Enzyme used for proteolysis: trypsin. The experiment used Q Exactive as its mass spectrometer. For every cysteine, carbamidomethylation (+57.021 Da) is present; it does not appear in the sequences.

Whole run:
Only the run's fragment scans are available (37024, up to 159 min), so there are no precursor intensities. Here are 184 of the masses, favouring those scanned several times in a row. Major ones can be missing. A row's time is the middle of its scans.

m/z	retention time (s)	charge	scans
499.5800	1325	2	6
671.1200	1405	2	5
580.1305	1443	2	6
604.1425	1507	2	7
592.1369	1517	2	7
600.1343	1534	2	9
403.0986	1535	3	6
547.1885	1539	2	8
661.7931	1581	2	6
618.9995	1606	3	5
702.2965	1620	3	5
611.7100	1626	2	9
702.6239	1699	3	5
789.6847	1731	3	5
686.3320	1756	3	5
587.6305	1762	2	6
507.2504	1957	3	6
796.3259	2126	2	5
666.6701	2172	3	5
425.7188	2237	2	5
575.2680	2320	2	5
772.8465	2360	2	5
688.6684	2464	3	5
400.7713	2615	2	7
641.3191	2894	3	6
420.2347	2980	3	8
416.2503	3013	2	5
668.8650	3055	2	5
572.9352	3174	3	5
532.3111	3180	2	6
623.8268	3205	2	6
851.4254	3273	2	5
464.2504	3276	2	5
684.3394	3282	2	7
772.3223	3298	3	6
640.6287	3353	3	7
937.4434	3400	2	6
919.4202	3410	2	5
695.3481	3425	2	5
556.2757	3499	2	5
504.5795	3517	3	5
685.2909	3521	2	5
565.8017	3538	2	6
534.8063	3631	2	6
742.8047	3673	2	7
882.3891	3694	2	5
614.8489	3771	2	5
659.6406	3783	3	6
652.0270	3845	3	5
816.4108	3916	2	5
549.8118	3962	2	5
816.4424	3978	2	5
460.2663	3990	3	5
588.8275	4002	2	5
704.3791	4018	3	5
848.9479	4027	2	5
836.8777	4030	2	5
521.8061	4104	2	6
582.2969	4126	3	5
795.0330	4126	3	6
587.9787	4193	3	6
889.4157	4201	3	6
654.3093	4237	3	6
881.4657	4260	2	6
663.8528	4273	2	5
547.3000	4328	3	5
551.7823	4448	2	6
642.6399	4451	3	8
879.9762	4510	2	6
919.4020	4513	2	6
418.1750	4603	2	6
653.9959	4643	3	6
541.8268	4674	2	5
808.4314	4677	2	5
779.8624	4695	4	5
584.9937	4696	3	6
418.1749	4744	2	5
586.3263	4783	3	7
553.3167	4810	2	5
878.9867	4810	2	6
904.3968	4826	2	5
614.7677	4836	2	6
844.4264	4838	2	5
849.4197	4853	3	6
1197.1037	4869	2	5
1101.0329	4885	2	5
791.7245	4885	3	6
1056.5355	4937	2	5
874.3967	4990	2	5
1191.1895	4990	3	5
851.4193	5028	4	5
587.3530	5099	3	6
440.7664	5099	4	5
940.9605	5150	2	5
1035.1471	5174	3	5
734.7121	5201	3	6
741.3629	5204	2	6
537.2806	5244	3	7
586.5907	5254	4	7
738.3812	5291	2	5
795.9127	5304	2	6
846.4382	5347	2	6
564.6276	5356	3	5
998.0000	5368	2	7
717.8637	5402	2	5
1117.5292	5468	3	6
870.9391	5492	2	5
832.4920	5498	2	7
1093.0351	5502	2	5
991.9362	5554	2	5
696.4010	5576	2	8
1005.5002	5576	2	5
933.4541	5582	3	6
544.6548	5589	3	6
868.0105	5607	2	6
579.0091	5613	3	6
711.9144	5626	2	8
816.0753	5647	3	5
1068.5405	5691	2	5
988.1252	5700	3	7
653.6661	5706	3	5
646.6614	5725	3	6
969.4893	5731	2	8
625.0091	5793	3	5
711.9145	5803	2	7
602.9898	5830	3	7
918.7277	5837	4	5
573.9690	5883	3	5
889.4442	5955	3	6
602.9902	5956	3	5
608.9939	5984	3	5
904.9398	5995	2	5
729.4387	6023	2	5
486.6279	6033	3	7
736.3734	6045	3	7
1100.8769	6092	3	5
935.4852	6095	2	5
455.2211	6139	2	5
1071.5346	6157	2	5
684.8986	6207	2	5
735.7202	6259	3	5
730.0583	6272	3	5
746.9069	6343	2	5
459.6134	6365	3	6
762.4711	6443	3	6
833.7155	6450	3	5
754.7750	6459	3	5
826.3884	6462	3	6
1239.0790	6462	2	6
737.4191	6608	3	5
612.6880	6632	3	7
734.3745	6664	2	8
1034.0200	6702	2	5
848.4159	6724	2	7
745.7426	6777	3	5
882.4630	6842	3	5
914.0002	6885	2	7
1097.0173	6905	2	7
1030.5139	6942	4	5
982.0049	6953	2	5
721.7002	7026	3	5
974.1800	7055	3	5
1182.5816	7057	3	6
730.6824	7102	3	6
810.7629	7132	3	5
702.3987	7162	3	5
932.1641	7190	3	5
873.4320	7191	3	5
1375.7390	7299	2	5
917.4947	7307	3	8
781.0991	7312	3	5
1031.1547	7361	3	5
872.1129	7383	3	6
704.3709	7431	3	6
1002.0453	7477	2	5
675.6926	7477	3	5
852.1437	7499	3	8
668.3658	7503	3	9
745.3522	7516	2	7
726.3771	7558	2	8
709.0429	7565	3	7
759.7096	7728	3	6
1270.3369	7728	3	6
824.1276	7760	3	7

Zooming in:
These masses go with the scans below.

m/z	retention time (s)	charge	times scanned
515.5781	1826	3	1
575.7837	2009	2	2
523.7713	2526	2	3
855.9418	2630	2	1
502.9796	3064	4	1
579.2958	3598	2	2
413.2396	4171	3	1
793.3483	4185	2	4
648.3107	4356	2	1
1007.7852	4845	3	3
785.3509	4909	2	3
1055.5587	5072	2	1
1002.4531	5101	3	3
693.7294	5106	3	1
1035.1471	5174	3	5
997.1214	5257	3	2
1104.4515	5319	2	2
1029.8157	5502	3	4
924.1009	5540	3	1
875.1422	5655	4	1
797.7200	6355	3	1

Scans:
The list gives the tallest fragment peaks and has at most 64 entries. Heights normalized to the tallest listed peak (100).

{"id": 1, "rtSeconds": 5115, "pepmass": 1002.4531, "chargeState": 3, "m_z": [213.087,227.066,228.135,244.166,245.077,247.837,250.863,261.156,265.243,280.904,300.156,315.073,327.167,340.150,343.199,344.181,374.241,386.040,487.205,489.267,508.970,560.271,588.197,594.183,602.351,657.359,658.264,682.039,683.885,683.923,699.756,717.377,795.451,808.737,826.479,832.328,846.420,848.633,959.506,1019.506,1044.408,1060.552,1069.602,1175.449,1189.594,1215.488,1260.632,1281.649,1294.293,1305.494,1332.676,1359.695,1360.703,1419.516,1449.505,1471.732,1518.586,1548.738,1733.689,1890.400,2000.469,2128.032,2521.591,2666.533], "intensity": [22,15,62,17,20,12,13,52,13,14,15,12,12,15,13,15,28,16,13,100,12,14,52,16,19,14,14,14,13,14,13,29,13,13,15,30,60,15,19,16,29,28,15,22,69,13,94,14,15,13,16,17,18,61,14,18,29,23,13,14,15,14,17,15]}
Leading candidate: FM[Oxidation]HPESSPDMEDVQVAETIEDIDLNK [high]
Ion assignments:
| m/z | ion |
|---|---|
| 261.156 | y2 |
| 374.241 | y3 |
| 489.267 | y4 |
| 602.351 | y5 |
| 717.377 | y6 |
| 846.420 | y7 |
| 959.506 | y8 |
| 1060.552 | y9 |
| 1189.594 | y10 |
| 1260.632 | y11 |
| 1359.695 | y12 |
| 658.264 | b5 |
| 832.328 | b7 |
| 1044.408 | b9 |
| 1175.449 | b10 |
| 1419.516 | b12 |
| 1518.586 | b13 |
| 213.087 | internal PD |
| 227.066 | internal ED-H2O |
| 228.135 | internal VQ |
| 245.077 | internal ED |
| 300.156 | internal VAE |
| 344.181 | internal ETI |
| 588.197 | internal PDMED |
| 1360.703 | y12+i |

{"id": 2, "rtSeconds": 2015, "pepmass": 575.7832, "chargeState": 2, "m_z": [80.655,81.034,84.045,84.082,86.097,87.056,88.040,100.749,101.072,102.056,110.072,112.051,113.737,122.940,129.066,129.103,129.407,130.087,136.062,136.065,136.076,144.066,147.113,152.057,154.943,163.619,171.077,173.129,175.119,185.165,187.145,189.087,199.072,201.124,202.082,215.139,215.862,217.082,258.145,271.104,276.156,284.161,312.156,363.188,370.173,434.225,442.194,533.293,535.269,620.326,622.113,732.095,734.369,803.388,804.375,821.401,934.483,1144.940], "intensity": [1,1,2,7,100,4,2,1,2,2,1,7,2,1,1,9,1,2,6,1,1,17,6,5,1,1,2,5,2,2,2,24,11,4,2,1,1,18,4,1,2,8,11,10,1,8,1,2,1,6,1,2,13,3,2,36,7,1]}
Leading candidate: DTISNSVASEK [high]
Ion assignments:
| m/z | ion |
|---|---|
| 147.113 | y1 |
| 276.156 | y2 |
| 363.188 | y3 |
| 434.225 | y4 |
| 533.293 | y5 |
| 620.326 | y6 |
| 734.369 | y7 |
| 821.401 | y8 |
| 934.483 | y9 |
| 217.082 | b2 |
| 129.103 | y1-H2O |
| 130.087 | y1-NH3 |
| 258.145 | y2-H2O |
| 803.388 | y8-H2O |
| 804.375 | y8-NH3 |
| 199.072 | b2-H2O |
| 312.156 | b3-H2O |
| 88.040 | a1 |
| 189.087 | a2 |
| 173.129 | internal IS-CO |
| 187.145 | internal TI-CO |
| 201.124 | internal IS |
| 202.082 | internal SN |
| 215.139 | internal TI |
| 84.045 | E-H2O immonium |
| 84.082 | K-NH3 immonium |
| 86.097 | L/I immonium |
| 87.056 | N immonium |
| 102.056 | E immonium |

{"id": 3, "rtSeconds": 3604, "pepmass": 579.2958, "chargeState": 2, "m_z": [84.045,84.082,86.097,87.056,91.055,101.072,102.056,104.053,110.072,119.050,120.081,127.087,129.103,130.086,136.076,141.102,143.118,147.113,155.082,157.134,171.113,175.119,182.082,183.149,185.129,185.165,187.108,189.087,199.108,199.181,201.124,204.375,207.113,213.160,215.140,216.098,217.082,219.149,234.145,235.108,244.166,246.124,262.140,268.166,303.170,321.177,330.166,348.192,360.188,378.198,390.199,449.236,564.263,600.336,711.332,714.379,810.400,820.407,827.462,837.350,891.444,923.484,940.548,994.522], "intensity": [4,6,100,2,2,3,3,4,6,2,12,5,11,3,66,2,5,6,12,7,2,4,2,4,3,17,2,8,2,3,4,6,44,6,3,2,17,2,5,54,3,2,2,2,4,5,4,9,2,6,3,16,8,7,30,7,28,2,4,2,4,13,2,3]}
Leading candidate: YAIVFDAGSSK [high]
Ion assignments:
| m/z | ion |
|---|---|
| 147.113 | y1 |
| 234.145 | y2 |
| 321.177 | y3 |
| 378.198 | y4 |
| 449.236 | y5 |
| 564.263 | y6 |
| 711.332 | y7 |
| 810.400 | y8 |
| 923.484 | y9 |
| 994.522 | y10 |
| 235.108 | b2 |
| 348.192 | b3 |
| 129.103 | y1-H2O |
| 130.086 | y1-NH3 |
| 360.188 | y4-H2O |
| 207.113 | a2 |
| 157.134 | internal AI-CO |
| 185.129 | internal AI |
| 185.165 | internal IV-CO |
| 213.160 | internal IV |
| 216.098 | internal AGS |
| 84.082 | K-NH3 immonium |
| 86.097 | L/I immonium |
| 120.081 | F immonium |
| 136.076 | Y immonium |

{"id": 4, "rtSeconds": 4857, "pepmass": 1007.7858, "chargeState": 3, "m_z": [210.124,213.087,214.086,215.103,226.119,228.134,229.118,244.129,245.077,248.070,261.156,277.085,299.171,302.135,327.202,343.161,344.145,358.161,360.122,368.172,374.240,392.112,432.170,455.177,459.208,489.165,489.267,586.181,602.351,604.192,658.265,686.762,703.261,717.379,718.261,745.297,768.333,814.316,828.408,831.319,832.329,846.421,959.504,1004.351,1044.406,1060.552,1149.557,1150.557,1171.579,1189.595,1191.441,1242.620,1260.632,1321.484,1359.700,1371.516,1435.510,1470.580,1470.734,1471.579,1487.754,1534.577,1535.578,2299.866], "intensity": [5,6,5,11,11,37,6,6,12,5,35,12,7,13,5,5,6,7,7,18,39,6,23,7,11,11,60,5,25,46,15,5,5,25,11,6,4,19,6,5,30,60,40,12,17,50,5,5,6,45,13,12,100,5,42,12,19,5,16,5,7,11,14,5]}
Relative to scan 1, the neutral mass is about 16.00 Da heavier. The peaks in common include that scan's y5, y6, y7, y8, y9, y10, y11 and y12. Moved by the same mass: scan 1's b10 to 1191.441, b12 to 1435.510, b13 to 1534.577.
Leading candidate: FM[Oxidation]HPESSPDM[Oxidation]EDVQVAETIEDIDLNK [high]
Ion assignments:
| m/z | ion |
|---|---|
| 261.156 | y2 |
| 374.240 | y3 |
| 489.267 | y4 |
| 602.351 | y5 |
| 717.379 | y6 |
| 846.421 | y7 |
| 959.504 | y8 |
| 1060.552 | y9 |
| 1189.595 | y10 |
| 1260.632 | y11 |
| 1359.700 | y12 |
| 1487.754 | y13 |
| 432.170 | b3 |
| 658.265 | b5 |
| 745.297 | b6 |
| 832.329 | b7 |
| 1044.406 | b9 |
| 1191.441 | b10 |
| 1435.510 | b12 |
| 718.261 | b12(2+) |
| 1534.577 | b13 |
| 244.129 | y2-NH3 |
| 828.408 | y7-H2O |
| 1171.579 | y10-H2O |
| 1242.620 | y11-H2O |
| 1470.734 | y13-NH3 |
| 368.172 | b3-CH4SO |
| 768.333 | b7-CH4SO |
| 814.316 | b7-H2O |
| 1371.516 | b12-CH4SO |
| 1470.580 | b13-CH4SO |
| 213.087 | internal PD |
| 215.103 | internal DV |
| 228.134 | internal VQ |
| 229.118 | internal DI |
| 245.077 | internal ED |
| 277.085 | internal M[Oxidation]E |
| 299.171 | internal QVA |
| 302.135 | internal AET |
| 327.202 | internal VQV |
| 343.161 | internal DVQ |
| 344.145 | internal EDV |
| 358.161 | internal IED |
| 360.122 | internal PDM[Oxidation] |
| 392.112 | internal DM[Oxidation]E |
| 459.208 | internal TIED |
| 489.165 | internal PDM[Oxidation]E |
| 604.192 | internal PDM[Oxidation]ED |
| 703.261 | internal PDM[Oxidation]EDV |
| 1471.579 | b13-CH4SO+i |
| 1535.578 | b13+i |

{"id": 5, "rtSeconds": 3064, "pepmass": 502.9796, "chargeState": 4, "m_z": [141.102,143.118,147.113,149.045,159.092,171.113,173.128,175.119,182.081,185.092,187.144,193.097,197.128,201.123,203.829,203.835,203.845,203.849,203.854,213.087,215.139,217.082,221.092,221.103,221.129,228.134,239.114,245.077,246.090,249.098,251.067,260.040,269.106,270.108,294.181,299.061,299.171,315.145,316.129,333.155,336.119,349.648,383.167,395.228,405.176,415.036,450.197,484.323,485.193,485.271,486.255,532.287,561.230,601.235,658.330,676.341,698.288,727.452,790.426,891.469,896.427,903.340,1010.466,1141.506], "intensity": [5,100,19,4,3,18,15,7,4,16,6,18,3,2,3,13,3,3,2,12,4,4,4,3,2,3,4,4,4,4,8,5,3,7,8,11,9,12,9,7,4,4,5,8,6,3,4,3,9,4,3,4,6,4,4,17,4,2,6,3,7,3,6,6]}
Leading candidate: GIPDGYQHMNGYGSHTFK [high]
Ion assignments:
| m/z | ion |
|---|---|
| 147.113 | y1 |
| 294.181 | y2 |
| 395.228 | y3 |
| 532.287 | y4 |
| 676.341 | y6 |
| 896.427 | y8 |
| 1010.466 | y9 |
| 1141.506 | y10 |
| 171.113 | b2 |
| 658.330 | y6-H2O |
| 143.118 | a2 |
| 185.092 | internal PD-CO |
| 193.097 | internal GY-CO |
| 213.087 | internal PD |
| 221.092 | internal GY |
| 221.103 | internal HT-H2O |
| 239.114 | internal HT |
| 246.090 | internal MN |
| 269.106 | internal HM |
| 270.108 | internal PDG |
| 336.119 | internal DGY |
| 383.167 | internal GSHT |
| 561.230 | internal PDGYQ |
| 698.288 | internal PDGYQH |

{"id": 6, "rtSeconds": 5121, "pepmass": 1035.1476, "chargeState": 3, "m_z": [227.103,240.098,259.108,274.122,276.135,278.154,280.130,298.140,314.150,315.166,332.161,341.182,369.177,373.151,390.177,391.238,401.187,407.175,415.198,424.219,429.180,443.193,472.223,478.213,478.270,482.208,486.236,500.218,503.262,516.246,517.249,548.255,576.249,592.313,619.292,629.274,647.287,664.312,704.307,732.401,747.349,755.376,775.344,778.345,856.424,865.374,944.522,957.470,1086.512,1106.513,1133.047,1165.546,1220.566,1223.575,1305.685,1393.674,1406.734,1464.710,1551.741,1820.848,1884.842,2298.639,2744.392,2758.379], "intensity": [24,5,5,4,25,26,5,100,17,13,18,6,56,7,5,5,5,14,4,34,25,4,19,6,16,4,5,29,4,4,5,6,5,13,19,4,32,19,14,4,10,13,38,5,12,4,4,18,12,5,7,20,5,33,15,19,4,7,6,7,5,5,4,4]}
Leading candidate: APEAMFQPSFLGM[Oxidation]ESAGIHETTYNSIMK [high]
Ion assignments:
| m/z | ion |
|---|---|
| 278.154 | y2 |
| 391.238 | y3 |
| 478.270 | y4 |
| 592.313 | y5 |
| 755.376 | y6 |
| 856.424 | y7 |
| 957.470 | y8 |
| 1086.512 | y9 |
| 1223.575 | y10 |
| 1393.674 | y12 |
| 1464.710 | y13 |
| 1551.741 | y14 |
| 1884.842 | y17 |
| 298.140 | b3 |
| 369.177 | b4 |
| 500.218 | b5 |
| 647.287 | b6 |
| 775.344 | b7 |
| 1820.848 | y17-CH4SO |
| 1220.566 | y22-NH3(2+) |
| 280.130 | b3-H2O |
| 482.208 | b5-H2O |
| 629.274 | b6-H2O |
| 341.182 | a4 |
| 472.223 | a5 |
| 619.292 | a6 |
| 747.349 | a7 |
| 227.103 | internal PE |
| 276.135 | internal FQ |
| 314.150 | internal PSF-H2O |
| 315.166 | internal NSI |
| 332.161 | internal PSF |
| 407.175 | internal MFQ |
| 429.180 | internal PEAM |
| 478.213 | internal AMFQ |
| 576.249 | internal PEAMF |
| 704.307 | internal PEAMFQ |

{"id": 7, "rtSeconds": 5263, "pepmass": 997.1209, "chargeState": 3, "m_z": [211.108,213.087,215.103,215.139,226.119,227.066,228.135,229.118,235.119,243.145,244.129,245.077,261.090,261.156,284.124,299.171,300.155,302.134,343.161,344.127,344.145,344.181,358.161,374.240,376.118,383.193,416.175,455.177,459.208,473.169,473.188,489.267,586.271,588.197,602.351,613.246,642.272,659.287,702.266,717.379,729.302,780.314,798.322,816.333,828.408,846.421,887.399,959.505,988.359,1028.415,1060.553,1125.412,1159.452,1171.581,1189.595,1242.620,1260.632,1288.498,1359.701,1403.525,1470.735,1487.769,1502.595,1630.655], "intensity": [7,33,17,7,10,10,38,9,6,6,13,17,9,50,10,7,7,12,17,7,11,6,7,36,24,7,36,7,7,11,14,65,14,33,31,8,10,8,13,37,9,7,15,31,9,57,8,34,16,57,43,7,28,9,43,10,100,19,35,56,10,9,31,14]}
Against scan 1, the neutral mass is about 16.00 Da lighter. Recurring here: that scan's y5, y6, y7, y8, y9, y10, y11 and y12. Moved by the same mass: scan 1's b5 to 642.272, b7 to 816.333, b9 to 1028.415, b10 to 1159.452, b12 to 1403.525.
Leading candidate: FMHPESSPDMEDVQVAETIEDIDLNK [high]
Ion assignments:
| m/z | ion |
|---|---|
| 261.156 | y2 |
| 374.240 | y3 |
| 489.267 | y4 |
| 602.351 | y5 |
| 717.379 | y6 |
| 846.421 | y7 |
| 959.505 | y8 |
| 1060.553 | y9 |
| 1189.595 | y10 |
| 1260.632 | y11 |
| 1359.701 | y12 |
| 1487.769 | y13 |
| 416.175 | b3 |
| 642.272 | b5 |
| 729.302 | b6 |
| 816.333 | b7 |
| 1028.415 | b9 |
| 1159.452 | b10 |
| 1288.498 | b11 |
| 1403.525 | b12 |
| 702.266 | b12(2+) |
| 1502.595 | b13 |
| 1630.655 | b14 |
| 243.145 | y2-H2O |
| 244.129 | y2-NH3 |
| 828.408 | y7-H2O |
| 1171.581 | y10-H2O |
| 1242.620 | y11-H2O |
| 1470.735 | y13-NH3 |
| 798.322 | b7-H2O |
| 213.087 | internal PD |
| 215.103 | internal DV |
| 215.139 | internal TI |
| 227.066 | internal ED-H2O |
| 228.135 | internal VQ |
| 229.118 | internal DI |
| 235.119 | internal HP |
| 245.077 | internal ED |
| 261.090 | internal ME |
| 284.124 | internal AET-H2O |
| 299.171 | internal QVA |
| 300.155 | internal VAE |
| 302.134 | internal AET |
| 343.161 | internal DVQ |
| 344.127 | internal PDM |
| 344.145 | internal EDV |
| 344.181 | internal ETI |
| 358.161 | internal IED |
| 376.118 | internal DME |
| 459.208 | internal TIED |
| 473.169 | internal PDME |
| 473.188 | internal EDID |
| 588.197 | internal PDMED |
| 613.246 | internal PESSPD |

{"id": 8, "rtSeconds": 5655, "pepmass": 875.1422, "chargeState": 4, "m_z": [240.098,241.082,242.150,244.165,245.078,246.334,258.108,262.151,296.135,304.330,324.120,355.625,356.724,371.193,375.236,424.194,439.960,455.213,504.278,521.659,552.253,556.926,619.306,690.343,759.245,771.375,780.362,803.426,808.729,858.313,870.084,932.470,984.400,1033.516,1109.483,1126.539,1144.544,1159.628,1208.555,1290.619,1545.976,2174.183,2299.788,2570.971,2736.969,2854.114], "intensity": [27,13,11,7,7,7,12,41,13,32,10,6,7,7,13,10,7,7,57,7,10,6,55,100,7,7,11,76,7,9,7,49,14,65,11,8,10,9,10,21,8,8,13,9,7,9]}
Leading candidate: unassigned

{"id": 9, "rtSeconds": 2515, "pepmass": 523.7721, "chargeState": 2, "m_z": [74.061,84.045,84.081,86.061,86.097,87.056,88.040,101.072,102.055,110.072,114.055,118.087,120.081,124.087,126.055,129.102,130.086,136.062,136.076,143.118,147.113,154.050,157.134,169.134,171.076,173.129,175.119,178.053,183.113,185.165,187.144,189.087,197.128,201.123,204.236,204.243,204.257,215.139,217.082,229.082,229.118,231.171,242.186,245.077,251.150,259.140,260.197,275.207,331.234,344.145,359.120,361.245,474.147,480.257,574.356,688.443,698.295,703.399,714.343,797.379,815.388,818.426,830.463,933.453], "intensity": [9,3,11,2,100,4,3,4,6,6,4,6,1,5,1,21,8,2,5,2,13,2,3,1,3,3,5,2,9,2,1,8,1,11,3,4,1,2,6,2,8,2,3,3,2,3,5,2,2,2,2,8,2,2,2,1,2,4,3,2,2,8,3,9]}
Leading candidate: LDDENVTLK [high]
Ion assignments:
| m/z | ion |
|---|---|
| 147.113 | y1 |
| 260.197 | y2 |
| 361.245 | y3 |
| 574.356 | y5 |
| 703.399 | y6 |
| 818.426 | y7 |
| 933.453 | y8 |
| 229.118 | b2 |
| 344.145 | b3 |
| 129.102 | y1-H2O |
| 130.086 | y1-NH3 |
| 242.186 | y2-H2O |
| 201.123 | a2 |
| 187.144 | internal TL-CO |
| 197.128 | internal TL-H2O |
| 215.139 | internal TL |
| 217.082 | internal DE-CO |
| 245.077 | internal DE |
| 359.120 | internal DEN |
| 474.147 | internal DDEN |
| 74.061 | T immonium |
| 84.045 | E-H2O immonium |
| 84.081 | K-NH3 immonium |
| 86.097 | L/I immonium |
| 87.056 | N immonium |
| 88.040 | D immonium |
| 102.055 | E immonium |

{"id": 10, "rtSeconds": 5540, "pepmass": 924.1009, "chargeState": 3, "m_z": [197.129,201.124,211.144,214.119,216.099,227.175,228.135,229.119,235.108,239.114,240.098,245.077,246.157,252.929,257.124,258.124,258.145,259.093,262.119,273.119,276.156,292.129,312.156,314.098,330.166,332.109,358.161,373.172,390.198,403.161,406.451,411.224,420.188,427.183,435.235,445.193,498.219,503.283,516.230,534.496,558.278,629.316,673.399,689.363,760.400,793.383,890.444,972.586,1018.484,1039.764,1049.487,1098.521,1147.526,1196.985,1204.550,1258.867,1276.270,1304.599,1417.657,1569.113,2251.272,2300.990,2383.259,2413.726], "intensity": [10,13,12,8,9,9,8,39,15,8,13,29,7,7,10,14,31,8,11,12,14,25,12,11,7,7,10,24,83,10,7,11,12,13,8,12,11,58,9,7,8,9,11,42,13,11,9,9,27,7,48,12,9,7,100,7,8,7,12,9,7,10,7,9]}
Leading candidate: LDESLAYQQFSANVGEEEAWINEK [high]
Ion assignments:
| m/z | ion |
|---|---|
| 276.156 | y2 |
| 390.198 | y3 |
| 503.283 | y4 |
| 689.363 | y5 |
| 760.400 | y6 |
| 1018.484 | y8 |
| 1147.526 | y9 |
| 1204.550 | y10 |
| 1417.657 | y12 |
| 229.119 | b2 |
| 358.161 | b3 |
| 445.193 | b4 |
| 558.278 | b5 |
| 629.316 | b6 |
| 258.145 | y2-H2O |
| 373.172 | y3-NH3 |
| 427.183 | b4-H2O |
| 201.124 | a2 |
| 330.166 | a3 |
| 214.119 | internal NV |
| 228.135 | internal IN |
| 235.108 | internal AY |
| 245.077 | internal DE |
| 257.124 | internal QQ |
| 258.124 | internal AW |
| 259.093 | internal EE |
| 273.119 | internal SAN |
| 292.129 | internal YQ |
| 314.098 | internal DES-H2O |
| 332.109 | internal DES |
| 420.188 | internal YQQ |

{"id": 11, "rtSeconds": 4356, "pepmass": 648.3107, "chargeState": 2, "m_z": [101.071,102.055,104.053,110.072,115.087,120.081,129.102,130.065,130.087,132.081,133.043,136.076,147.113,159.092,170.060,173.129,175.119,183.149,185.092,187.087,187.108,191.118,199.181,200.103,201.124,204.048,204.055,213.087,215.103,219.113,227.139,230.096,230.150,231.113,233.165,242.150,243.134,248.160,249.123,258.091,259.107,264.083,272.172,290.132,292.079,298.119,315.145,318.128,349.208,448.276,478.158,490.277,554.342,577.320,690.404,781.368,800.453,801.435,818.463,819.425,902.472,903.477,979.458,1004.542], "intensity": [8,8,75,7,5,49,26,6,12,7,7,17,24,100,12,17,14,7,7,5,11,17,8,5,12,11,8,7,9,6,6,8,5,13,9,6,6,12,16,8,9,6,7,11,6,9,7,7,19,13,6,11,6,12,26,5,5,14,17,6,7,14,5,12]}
Leading candidate: CMWQLEVTTK [high]
Ion assignments:
| m/z | ion |
|---|---|
| 147.113 | y1 |
| 248.160 | y2 |
| 349.208 | y3 |
| 448.276 | y4 |
| 577.320 | y5 |
| 690.404 | y6 |
| 818.463 | y7 |
| 1004.542 | y8 |
| 292.079 | b2 |
| 478.158 | b3 |
| 129.102 | y1-H2O |
| 130.087 | y1-NH3 |
| 230.150 | y2-H2O |
| 800.453 | y7-H2O |
| 801.435 | y7-NH3 |
| 133.043 | a1 |
| 264.083 | a2 |
| 173.129 | internal VT-CO |
| 201.124 | internal VT |
| 242.150 | internal QL |
| 243.134 | internal LE |
| 290.132 | internal MW-CO |
| 315.145 | internal WQ |
| 318.128 | internal MW |
| 101.071 | Q immonium |
| 102.055 | E immonium |
| 104.053 | M immonium |
| 159.092 | W immonium |

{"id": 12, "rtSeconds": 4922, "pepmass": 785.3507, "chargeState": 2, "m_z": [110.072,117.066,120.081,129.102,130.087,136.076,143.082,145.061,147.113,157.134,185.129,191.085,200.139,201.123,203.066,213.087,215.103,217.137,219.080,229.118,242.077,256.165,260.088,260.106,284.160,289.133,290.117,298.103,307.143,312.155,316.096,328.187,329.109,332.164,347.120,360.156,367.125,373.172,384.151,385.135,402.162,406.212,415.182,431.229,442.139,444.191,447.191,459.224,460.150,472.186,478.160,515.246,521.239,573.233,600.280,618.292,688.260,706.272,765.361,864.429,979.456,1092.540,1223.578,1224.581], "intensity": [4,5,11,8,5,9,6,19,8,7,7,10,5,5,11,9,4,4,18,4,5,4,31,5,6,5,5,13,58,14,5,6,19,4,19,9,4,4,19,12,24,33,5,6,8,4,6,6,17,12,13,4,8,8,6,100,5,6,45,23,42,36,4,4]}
Leading candidate: SGDSMLDVFPDVCK [high]
Ion assignments:
| m/z | ion |
|---|---|
| 147.113 | y1 |
| 307.143 | y2 |
| 406.212 | y3 |
| 521.239 | y4 |
| 618.292 | y5 |
| 765.361 | y6 |
| 864.429 | y7 |
| 979.456 | y8 |
| 1092.540 | y9 |
| 1223.578 | y10 |
| 145.061 | b2 |
| 260.088 | b3 |
| 347.120 | b4 |
| 478.160 | b5 |
| 706.272 | b7 |
| 129.102 | y1-H2O |
| 130.087 | y1-NH3 |
| 289.133 | y2-H2O |
| 290.117 | y2-NH3 |
| 600.280 | y5-H2O |
| 242.077 | b3-H2O |
| 329.109 | b4-H2O |
| 460.150 | b5-H2O |
| 573.233 | b6-H2O |
| 688.260 | b7-H2O |
| 117.066 | a2 |
| 191.085 | internal SM-CO |
| 201.123 | internal LD-CO |
| 203.066 | internal DS |
| 213.087 | internal PD |
| 215.103 | internal DV |
| 219.080 | internal SM |
| 229.118 | internal LD |
| 260.106 | internal VC |
| 312.155 | internal PDV |
| 328.187 | internal LDV |
| 332.164 | internal SML |
| 360.156 | internal MLD |
| 447.191 | internal DSML |
| 459.224 | internal MLDV |
| 472.186 | internal PDVC |
| 120.081 | F immonium |
| 1224.581 | y10+i |

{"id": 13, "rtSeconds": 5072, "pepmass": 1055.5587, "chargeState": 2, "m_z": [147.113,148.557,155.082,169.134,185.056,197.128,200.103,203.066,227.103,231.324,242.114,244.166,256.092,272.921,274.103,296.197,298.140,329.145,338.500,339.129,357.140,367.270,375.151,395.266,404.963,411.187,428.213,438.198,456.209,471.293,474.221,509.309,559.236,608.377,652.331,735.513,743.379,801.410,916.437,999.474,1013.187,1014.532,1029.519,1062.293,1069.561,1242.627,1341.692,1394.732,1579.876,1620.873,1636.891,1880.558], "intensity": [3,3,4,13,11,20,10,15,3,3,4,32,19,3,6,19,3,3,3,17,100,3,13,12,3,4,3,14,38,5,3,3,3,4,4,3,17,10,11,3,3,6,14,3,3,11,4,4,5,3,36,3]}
Leading candidate: DSATVPVVVNVLDTNDNIPK [high]
Ion assignments:
| m/z | ion |
|---|---|
| 147.113 | y1 |
| 244.166 | y2 |
| 471.293 | y4 |
| 801.410 | y7 |
| 916.437 | y8 |
| 1029.519 | y9 |
| 1242.627 | y11 |
| 1341.692 | y12 |
| 1636.891 | y15 |
| 203.066 | b2 |
| 274.103 | b3 |
| 375.151 | b4 |
| 474.221 | b5 |
| 185.056 | b2-H2O |
| 256.092 | b3-H2O |
| 357.140 | b4-H2O |
| 456.209 | b5-H2O |
| 652.331 | b7-H2O |
| 169.134 | internal VP-CO |
| 197.128 | internal VP |
| 296.197 | internal VPV |
| 395.266 | internal VPVV |
| 509.309 | internal PVVVN |
| 608.377 | internal PVVVNV |

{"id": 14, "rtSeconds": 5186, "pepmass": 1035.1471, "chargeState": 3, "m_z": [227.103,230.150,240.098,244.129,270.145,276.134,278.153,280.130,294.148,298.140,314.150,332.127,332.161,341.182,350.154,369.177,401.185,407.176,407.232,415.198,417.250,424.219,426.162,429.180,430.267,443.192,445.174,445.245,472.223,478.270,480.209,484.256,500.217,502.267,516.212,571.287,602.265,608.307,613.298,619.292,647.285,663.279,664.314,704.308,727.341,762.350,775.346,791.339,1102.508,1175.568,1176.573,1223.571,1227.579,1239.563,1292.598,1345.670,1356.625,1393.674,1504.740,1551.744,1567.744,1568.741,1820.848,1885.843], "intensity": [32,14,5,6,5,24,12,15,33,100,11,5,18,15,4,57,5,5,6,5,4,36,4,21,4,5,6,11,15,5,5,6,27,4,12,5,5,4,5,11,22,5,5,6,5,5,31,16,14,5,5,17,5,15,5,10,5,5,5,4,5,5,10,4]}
The same precursor as scan 6. A modification may sit on another residue here, which would move the fragments between the two sites. Shared peaks include scan 6's b3, b4, b5, b6 and b7.
Leading candidate: APEAMFQPSFLGMESAGIHETTYNSIM[Oxidation]K [fairly high]
Ion assignments:
| m/z | ion |
|---|---|
| 294.148 | y2 |
| 407.232 | y3 |
| 608.307 | y5 |
| 1102.508 | y9 |
| 1239.563 | y10 |
| 1567.744 | y14 |
| 298.140 | b3 |
| 369.177 | b4 |
| 500.217 | b5 |
| 647.285 | b6 |
| 775.346 | b7 |
| 230.150 | y2-CH4SO |
| 430.267 | y4-CH4SO |
| 1175.568 | y10-CH4SO |
| 1345.670 | y12-CH4SO |
| 1820.848 | y17-CH4SO |
| 280.130 | b3-H2O |
| 270.145 | a3 |
| 341.182 | a4 |
| 472.223 | a5 |
| 619.292 | a6 |
| 227.103 | internal PE |
| 276.134 | internal FQ |
| 314.150 | internal PSF-H2O |
| 332.127 | internal EAM |
| 332.161 | internal PSF |
| 350.154 | internal AMF |
| 407.176 | internal MFQ |
| 429.180 | internal PEAM |
| 445.245 | internal PSFL |
| 480.209 | internal TTYN |
| 502.267 | internal PSFLG |
| 704.308 | internal PEAMFQ |
| 1176.573 | y10-CH4SO+i |
| 1568.741 | y14+i |

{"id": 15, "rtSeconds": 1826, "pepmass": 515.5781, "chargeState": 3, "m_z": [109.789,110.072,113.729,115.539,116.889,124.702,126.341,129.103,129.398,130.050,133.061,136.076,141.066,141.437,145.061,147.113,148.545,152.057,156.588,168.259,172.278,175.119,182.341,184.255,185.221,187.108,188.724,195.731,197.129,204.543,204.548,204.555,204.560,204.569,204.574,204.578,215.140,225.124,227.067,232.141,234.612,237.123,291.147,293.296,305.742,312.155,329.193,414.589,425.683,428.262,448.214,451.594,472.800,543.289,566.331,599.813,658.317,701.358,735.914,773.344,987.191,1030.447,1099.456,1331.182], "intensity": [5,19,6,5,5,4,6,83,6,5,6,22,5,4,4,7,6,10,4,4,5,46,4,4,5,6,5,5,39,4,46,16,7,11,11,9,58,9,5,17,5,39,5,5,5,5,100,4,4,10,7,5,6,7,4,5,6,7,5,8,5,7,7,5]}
Leading candidate: ELSGKQEDDDVPGR [high]
Ion assignments:
| m/z | ion |
|---|---|
| 175.119 | y1 |
| 232.141 | y2 |
| 329.193 | y3 |
| 428.262 | y4 |
| 543.289 | y5 |
| 658.317 | y6 |
| 773.344 | y7 |
| 1030.447 | y9 |
| 156.588 | y3-NH3(2+) |
| 225.124 | b2-H2O |
| 312.155 | b3-H2O |
| 1099.456 | b10-H2O |
| 215.140 | a2 |

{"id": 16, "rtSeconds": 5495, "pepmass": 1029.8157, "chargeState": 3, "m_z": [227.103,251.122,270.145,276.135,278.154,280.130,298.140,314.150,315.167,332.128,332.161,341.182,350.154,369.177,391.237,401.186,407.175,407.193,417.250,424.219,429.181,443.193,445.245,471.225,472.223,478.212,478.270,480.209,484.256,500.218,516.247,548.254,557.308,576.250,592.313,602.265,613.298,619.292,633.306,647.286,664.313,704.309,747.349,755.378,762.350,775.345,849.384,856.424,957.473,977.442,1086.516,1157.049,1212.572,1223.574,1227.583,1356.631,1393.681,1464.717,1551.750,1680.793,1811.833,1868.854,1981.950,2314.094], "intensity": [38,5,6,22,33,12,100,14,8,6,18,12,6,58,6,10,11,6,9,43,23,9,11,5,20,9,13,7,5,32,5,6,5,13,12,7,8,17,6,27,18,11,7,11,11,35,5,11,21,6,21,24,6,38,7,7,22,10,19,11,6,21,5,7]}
Compared with scan 14, this peptide measures about 15.99 Da lighter. Recurring here: scan 14's b3, b4, b5, b6 and b7. Shifted by that mass: scan 14's y2 to 278.154, y3 to 391.237, y5 to 592.313, y9 to 1086.516, y10 to 1223.574.
Leading candidate: APEAMFQPSFLGMESAGIHETTYNSIMK [high]
Ion assignments:
| m/z | ion |
|---|---|
| 278.154 | y2 |
| 391.237 | y3 |
| 478.270 | y4 |
| 592.313 | y5 |
| 755.378 | y6 |
| 856.424 | y7 |
| 957.473 | y8 |
| 1086.516 | y9 |
| 1223.574 | y10 |
| 1393.681 | y12 |
| 1464.717 | y13 |
| 1551.750 | y14 |
| 1680.793 | y15 |
| 1811.833 | y16 |
| 1868.854 | y17 |
| 1981.950 | y18 |
| 1157.049 | y21(2+) |
| 298.140 | b3 |
| 369.177 | b4 |
| 500.218 | b5 |
| 647.286 | b6 |
| 775.345 | b7 |
| 1212.572 | y22-NH3(2+) |
| 280.130 | b3-H2O |
| 270.145 | a3 |
| 341.182 | a4 |
| 472.223 | a5 |
| 619.292 | a6 |
| 747.349 | a7 |
| 227.103 | internal PE |
| 276.135 | internal FQ |
| 314.150 | internal PSF-H2O |
| 315.167 | internal NSI |
| 332.128 | internal EAM |
| 332.161 | internal PSF |
| 350.154 | internal AMF |
| 407.175 | internal MFQ |
| 429.181 | internal PEAM |
| 445.245 | internal PSFL |
| 478.212 | internal AMFQ |
| 480.209 | internal TTYN |
| 576.250 | internal PEAMF |
| 633.306 | internal PSFLGM |
| 704.309 | internal PEAMFQ |

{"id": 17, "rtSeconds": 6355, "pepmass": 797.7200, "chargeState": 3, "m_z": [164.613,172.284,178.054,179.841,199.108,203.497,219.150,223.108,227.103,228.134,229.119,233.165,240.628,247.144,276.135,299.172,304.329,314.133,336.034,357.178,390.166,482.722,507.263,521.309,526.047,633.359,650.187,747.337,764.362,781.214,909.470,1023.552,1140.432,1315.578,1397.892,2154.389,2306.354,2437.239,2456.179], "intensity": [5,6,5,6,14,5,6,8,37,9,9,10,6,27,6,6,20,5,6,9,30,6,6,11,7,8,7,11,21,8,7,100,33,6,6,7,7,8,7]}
Leading candidate: VFIM[Oxidation]DNCEDIIPEYLNFIK picked at isotope +2 [fairly high]
Ion assignments:
| m/z | ion |
|---|---|
| 521.309 | y4 |
| 1023.552 | y8 |
| 247.144 | b2 |
| 507.263 | b4 |
| 1140.432 | b9 |
| 909.470 | y7-NH3 |
| 219.150 | a2 |
| 390.166 | internal PEY |
| 764.362 | internal PEYLNF |

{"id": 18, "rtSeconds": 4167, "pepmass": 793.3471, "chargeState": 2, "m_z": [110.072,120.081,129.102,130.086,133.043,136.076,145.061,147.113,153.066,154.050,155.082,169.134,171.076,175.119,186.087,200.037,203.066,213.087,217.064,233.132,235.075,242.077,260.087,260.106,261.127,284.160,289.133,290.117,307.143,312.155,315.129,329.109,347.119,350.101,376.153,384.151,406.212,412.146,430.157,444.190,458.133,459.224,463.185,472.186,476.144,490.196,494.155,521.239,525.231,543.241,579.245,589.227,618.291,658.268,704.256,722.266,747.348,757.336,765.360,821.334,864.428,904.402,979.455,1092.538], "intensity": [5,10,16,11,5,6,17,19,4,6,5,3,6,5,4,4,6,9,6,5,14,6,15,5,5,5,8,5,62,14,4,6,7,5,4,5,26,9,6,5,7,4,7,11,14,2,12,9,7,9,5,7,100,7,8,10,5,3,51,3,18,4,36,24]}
Compared with scan 12, this peptide measures about 15.99 Da heavier. Recurring here: that scan's y2, y3, y4, y5, y6, y7, y8 and y9. Shifted by that mass: scan 12's b5 to 494.155, b7 to 722.266.
Leading candidate: SGDSM[Oxidation]LDVFPDVCK [high]
Ion assignments:
| m/z | ion |
|---|---|
| 147.113 | y1 |
| 307.143 | y2 |
| 406.212 | y3 |
| 521.239 | y4 |
| 618.291 | y5 |
| 765.360 | y6 |
| 864.428 | y7 |
| 979.455 | y8 |
| 1092.538 | y9 |
| 145.061 | b2 |
| 260.087 | b3 |
| 347.119 | b4 |
| 494.155 | b5 |
| 722.266 | b7 |
| 821.334 | b8 |
| 129.102 | y1-H2O |
| 130.086 | y1-NH3 |
| 289.133 | y2-H2O |
| 290.117 | y2-NH3 |
| 747.348 | y6-H2O |
| 242.077 | b3-H2O |
| 329.109 | b4-H2O |
| 430.157 | b5-CH4SO |
| 476.144 | b5-H2O |
| 543.241 | b6-CH4SO |
| 589.227 | b6-H2O |
| 658.268 | b7-CH4SO |
| 704.256 | b7-H2O |
| 757.336 | b8-CH4SO |
| 904.402 | b9-CH4SO |
| 203.066 | internal DS |
| 213.087 | internal PD |
| 217.064 | internal SM[Oxidation]-H2O |
| 233.132 | internal M[Oxidation]L-CO |
| 235.075 | internal SM[Oxidation] |
| 260.106 | internal VC |
| 261.127 | internal M[Oxidation]L |
| 312.155 | internal PDV |
| 350.101 | internal DSM[Oxidation] |
| 376.153 | internal M[Oxidation]LD |
| 459.224 | internal DVFP |
| 463.185 | internal DSM[Oxidation]L |
| 472.186 | internal PDVC |
| 120.081 | F immonium |
| 133.043 | C(cam) immonium |

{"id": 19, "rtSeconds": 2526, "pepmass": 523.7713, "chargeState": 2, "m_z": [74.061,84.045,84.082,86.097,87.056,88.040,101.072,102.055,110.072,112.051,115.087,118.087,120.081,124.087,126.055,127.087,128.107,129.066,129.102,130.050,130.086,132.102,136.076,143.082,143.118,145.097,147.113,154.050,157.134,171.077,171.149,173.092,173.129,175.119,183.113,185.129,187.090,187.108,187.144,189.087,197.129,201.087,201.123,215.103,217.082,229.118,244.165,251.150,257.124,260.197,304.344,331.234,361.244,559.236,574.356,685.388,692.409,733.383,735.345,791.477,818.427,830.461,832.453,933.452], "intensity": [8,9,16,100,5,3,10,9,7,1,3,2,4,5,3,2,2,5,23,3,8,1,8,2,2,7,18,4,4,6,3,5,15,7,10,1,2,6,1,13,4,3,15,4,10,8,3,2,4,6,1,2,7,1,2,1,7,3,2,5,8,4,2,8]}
The same precursor as scan 9 and at about the same time. Shared peaks include scan 9's b2, y1, y2, y3, y5, y7 and y8.
Leading candidate: LDDENVTLK [high]
Ion assignments:
| m/z | ion |
|---|---|
| 147.113 | y1 |
| 260.197 | y2 |
| 361.244 | y3 |
| 574.356 | y5 |
| 818.427 | y7 |
| 933.452 | y8 |
| 229.118 | b2 |
| 129.102 | y1-H2O |
| 130.086 | y1-NH3 |
| 685.388 | y6-H2O |
| 201.123 | a2 |
| 74.061 | T immonium |
| 84.045 | E-H2O immonium |
| 84.082 | K-NH3 immonium |
| 86.097 | L/I immonium |
| 87.056 | N immonium |
| 88.040 | D immonium |
| 102.055 | E immonium |

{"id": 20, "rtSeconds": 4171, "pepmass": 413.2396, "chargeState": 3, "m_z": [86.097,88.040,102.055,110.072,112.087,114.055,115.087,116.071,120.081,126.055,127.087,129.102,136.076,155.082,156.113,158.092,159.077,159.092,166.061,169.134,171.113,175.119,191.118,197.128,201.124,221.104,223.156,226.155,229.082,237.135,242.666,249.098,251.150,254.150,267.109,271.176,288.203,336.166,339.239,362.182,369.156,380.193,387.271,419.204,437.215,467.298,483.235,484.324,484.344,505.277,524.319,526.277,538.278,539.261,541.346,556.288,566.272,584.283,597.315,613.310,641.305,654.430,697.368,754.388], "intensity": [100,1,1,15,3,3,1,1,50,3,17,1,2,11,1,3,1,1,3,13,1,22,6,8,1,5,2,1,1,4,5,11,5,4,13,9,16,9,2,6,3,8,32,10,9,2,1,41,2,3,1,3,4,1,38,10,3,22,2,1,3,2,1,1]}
Leading candidate: EHLGFLGPVIR [high]
Ion assignments:
| m/z | ion |
|---|---|
| 175.119 | y1 |
| 288.203 | y2 |
| 387.271 | y3 |
| 484.324 | y4 |
| 242.666 | y4(2+) |
| 541.346 | y5 |
| 271.176 | y5(2+) |
| 654.430 | y6 |
| 267.109 | b2 |
| 380.193 | b3 |
| 437.215 | b4 |
| 584.283 | b5 |
| 697.368 | b6 |
| 754.388 | b7 |
| 158.092 | y1-NH3 |
| 467.298 | y4-NH3 |
| 524.319 | y5-NH3 |
| 249.098 | b2-H2O |
| 362.182 | b3-H2O |
| 419.204 | b4-H2O |
| 566.272 | b5-H2O |
| 102.055 | a1 |
| 556.288 | a5 |
| 127.087 | internal GP-CO |
| 155.082 | internal GP |
| 169.134 | internal PV-CO |
| 171.113 | internal LG |
| 197.128 | internal PV |
| 223.156 | internal HL-CO |
| 251.150 | internal HL |
| 254.150 | internal GPV |
| 86.097 | L/I immonium |
| 110.072 | H immonium |
| 112.087 | R-NH3 immonium |
| 120.081 | F immonium |

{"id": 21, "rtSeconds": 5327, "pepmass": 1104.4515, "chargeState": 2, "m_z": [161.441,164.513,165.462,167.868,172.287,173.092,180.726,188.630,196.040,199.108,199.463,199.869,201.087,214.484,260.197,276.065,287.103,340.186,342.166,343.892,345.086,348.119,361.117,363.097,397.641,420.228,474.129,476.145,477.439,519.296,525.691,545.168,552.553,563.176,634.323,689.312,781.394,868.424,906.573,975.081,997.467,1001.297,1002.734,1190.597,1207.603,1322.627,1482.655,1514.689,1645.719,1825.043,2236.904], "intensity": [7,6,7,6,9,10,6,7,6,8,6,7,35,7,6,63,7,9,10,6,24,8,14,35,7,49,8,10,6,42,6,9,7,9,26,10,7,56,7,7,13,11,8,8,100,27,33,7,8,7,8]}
Leading candidate: AECDSYCDPLESFDVCLK [high]
Ion assignments:
| m/z | ion |
|---|---|
| 260.197 | y2 |
| 420.228 | y3 |
| 519.296 | y4 |
| 634.323 | y5 |
| 781.394 | y6 |
| 868.424 | y7 |
| 997.467 | y8 |
| 1207.603 | y10 |
| 1322.627 | y11 |
| 1482.655 | y12 |
| 1645.719 | y13 |
| 201.087 | b2 |
| 361.117 | b3 |
| 476.145 | b4 |
| 563.176 | b5 |
| 1001.297 | b8 |
| 545.168 | b5-H2O |
| 173.092 | a2 |
| 276.065 | internal CD |
| 340.186 | internal PLE |
| 345.086 | internal CDS-H2O |
| 363.097 | internal CDS |
| 689.312 | internal PLESFD |

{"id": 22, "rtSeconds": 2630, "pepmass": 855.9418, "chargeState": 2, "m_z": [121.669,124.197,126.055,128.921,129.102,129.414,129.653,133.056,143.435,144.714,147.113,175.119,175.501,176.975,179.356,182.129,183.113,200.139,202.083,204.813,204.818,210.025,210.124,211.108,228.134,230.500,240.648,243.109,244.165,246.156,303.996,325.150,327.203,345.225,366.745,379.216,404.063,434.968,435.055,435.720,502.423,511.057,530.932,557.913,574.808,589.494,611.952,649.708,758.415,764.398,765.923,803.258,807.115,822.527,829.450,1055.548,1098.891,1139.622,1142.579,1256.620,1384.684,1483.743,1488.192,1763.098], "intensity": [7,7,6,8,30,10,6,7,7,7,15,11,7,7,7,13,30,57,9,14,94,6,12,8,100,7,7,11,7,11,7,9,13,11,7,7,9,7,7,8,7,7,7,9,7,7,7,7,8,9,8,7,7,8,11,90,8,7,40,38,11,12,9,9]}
Leading candidate: QVVQNSPEAENGIVAR [high]
Ion assignments:
| m/z | ion |
|---|---|
| 175.119 | y1 |
| 246.156 | y2 |
| 345.225 | y3 |
| 758.415 | y7 |
| 829.450 | y8 |
| 1055.548 | y10 |
| 1142.579 | y11 |
| 1256.620 | y12 |
| 1384.684 | y13 |
| 1483.743 | y14 |
| 228.134 | b2 |
| 327.203 | b3 |
| 210.124 | b2-H2O |
| 211.108 | b2-NH3 |
| 200.139 | a2 |
| 202.083 | internal NS |
| 243.109 | internal QN |

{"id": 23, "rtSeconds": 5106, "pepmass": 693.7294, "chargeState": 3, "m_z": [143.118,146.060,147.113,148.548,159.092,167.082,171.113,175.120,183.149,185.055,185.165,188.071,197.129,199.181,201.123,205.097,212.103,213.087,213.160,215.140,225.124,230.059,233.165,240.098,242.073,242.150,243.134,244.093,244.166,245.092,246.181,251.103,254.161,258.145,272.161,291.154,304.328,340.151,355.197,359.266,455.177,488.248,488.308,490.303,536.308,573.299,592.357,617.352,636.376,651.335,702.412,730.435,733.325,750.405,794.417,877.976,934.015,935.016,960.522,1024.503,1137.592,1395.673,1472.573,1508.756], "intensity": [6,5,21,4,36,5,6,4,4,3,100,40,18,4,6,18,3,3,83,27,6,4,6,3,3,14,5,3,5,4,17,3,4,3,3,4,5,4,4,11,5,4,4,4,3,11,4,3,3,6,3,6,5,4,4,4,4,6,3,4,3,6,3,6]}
Leading candidate: LVLPRPQISDTELEEIVK [fairly high]
Ion assignments:
| m/z | ion |
|---|---|
| 147.113 | y1 |
| 246.181 | y2 |
| 359.266 | y3 |
| 488.308 | y4 |
| 617.352 | y5 |
| 730.435 | y6 |
| 960.522 | y8 |
| 934.015 | y16(2+) |
| 213.160 | b2 |
| 185.165 | a2 |
| 201.123 | internal IS |
| 215.140 | internal EL-CO |
| 225.124 | internal EL-H2O |
| 242.150 | internal QI |
| 243.134 | internal EL |
| 254.161 | internal PR |
| 592.357 | internal PRPQI |

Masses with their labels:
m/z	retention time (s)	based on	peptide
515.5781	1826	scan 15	ELSGKQEDDDVPGR
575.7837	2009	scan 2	DTISNSVASEK
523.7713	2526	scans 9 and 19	LDDENVTLK
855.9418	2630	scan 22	QVVQNSPEAENGIVAR
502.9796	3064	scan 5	GIPDGYQHMNGYGSHTFK
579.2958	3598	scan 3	YAIVFDAGSSK
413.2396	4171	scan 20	EHLGFLGPVIR
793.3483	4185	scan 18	SGDSM[Oxidation]LDVFPDVCK
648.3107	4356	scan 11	CMWQLEVTTK
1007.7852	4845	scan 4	FM[Oxidation]HPESSPDM[Oxidation]EDVQVAETIEDIDLNK
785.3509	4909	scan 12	SGDSMLDVFPDVCK
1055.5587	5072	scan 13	DSATVPVVVNVLDTNDNIPK
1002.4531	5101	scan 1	FM[Oxidation]HPESSPDMEDVQVAETIEDIDLNK
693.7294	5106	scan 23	LVLPRPQISDTELEEIVK
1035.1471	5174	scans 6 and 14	APEAMFQPSFLGM[Oxidation]ESAGIHETTYNSIMK
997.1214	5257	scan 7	FMHPESSPDMEDVQVAETIEDIDLNK
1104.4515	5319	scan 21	AECDSYCDPLESFDVCLK
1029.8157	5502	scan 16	APEAMFQPSFLGMESAGIHETTYNSIMK
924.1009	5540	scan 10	LDESLAYQQFSANVGEEEAWINEK
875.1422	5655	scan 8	unassigned
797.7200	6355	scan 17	VFIM[Oxidation]DNCEDIIPEYLNFIK picked at isotope +2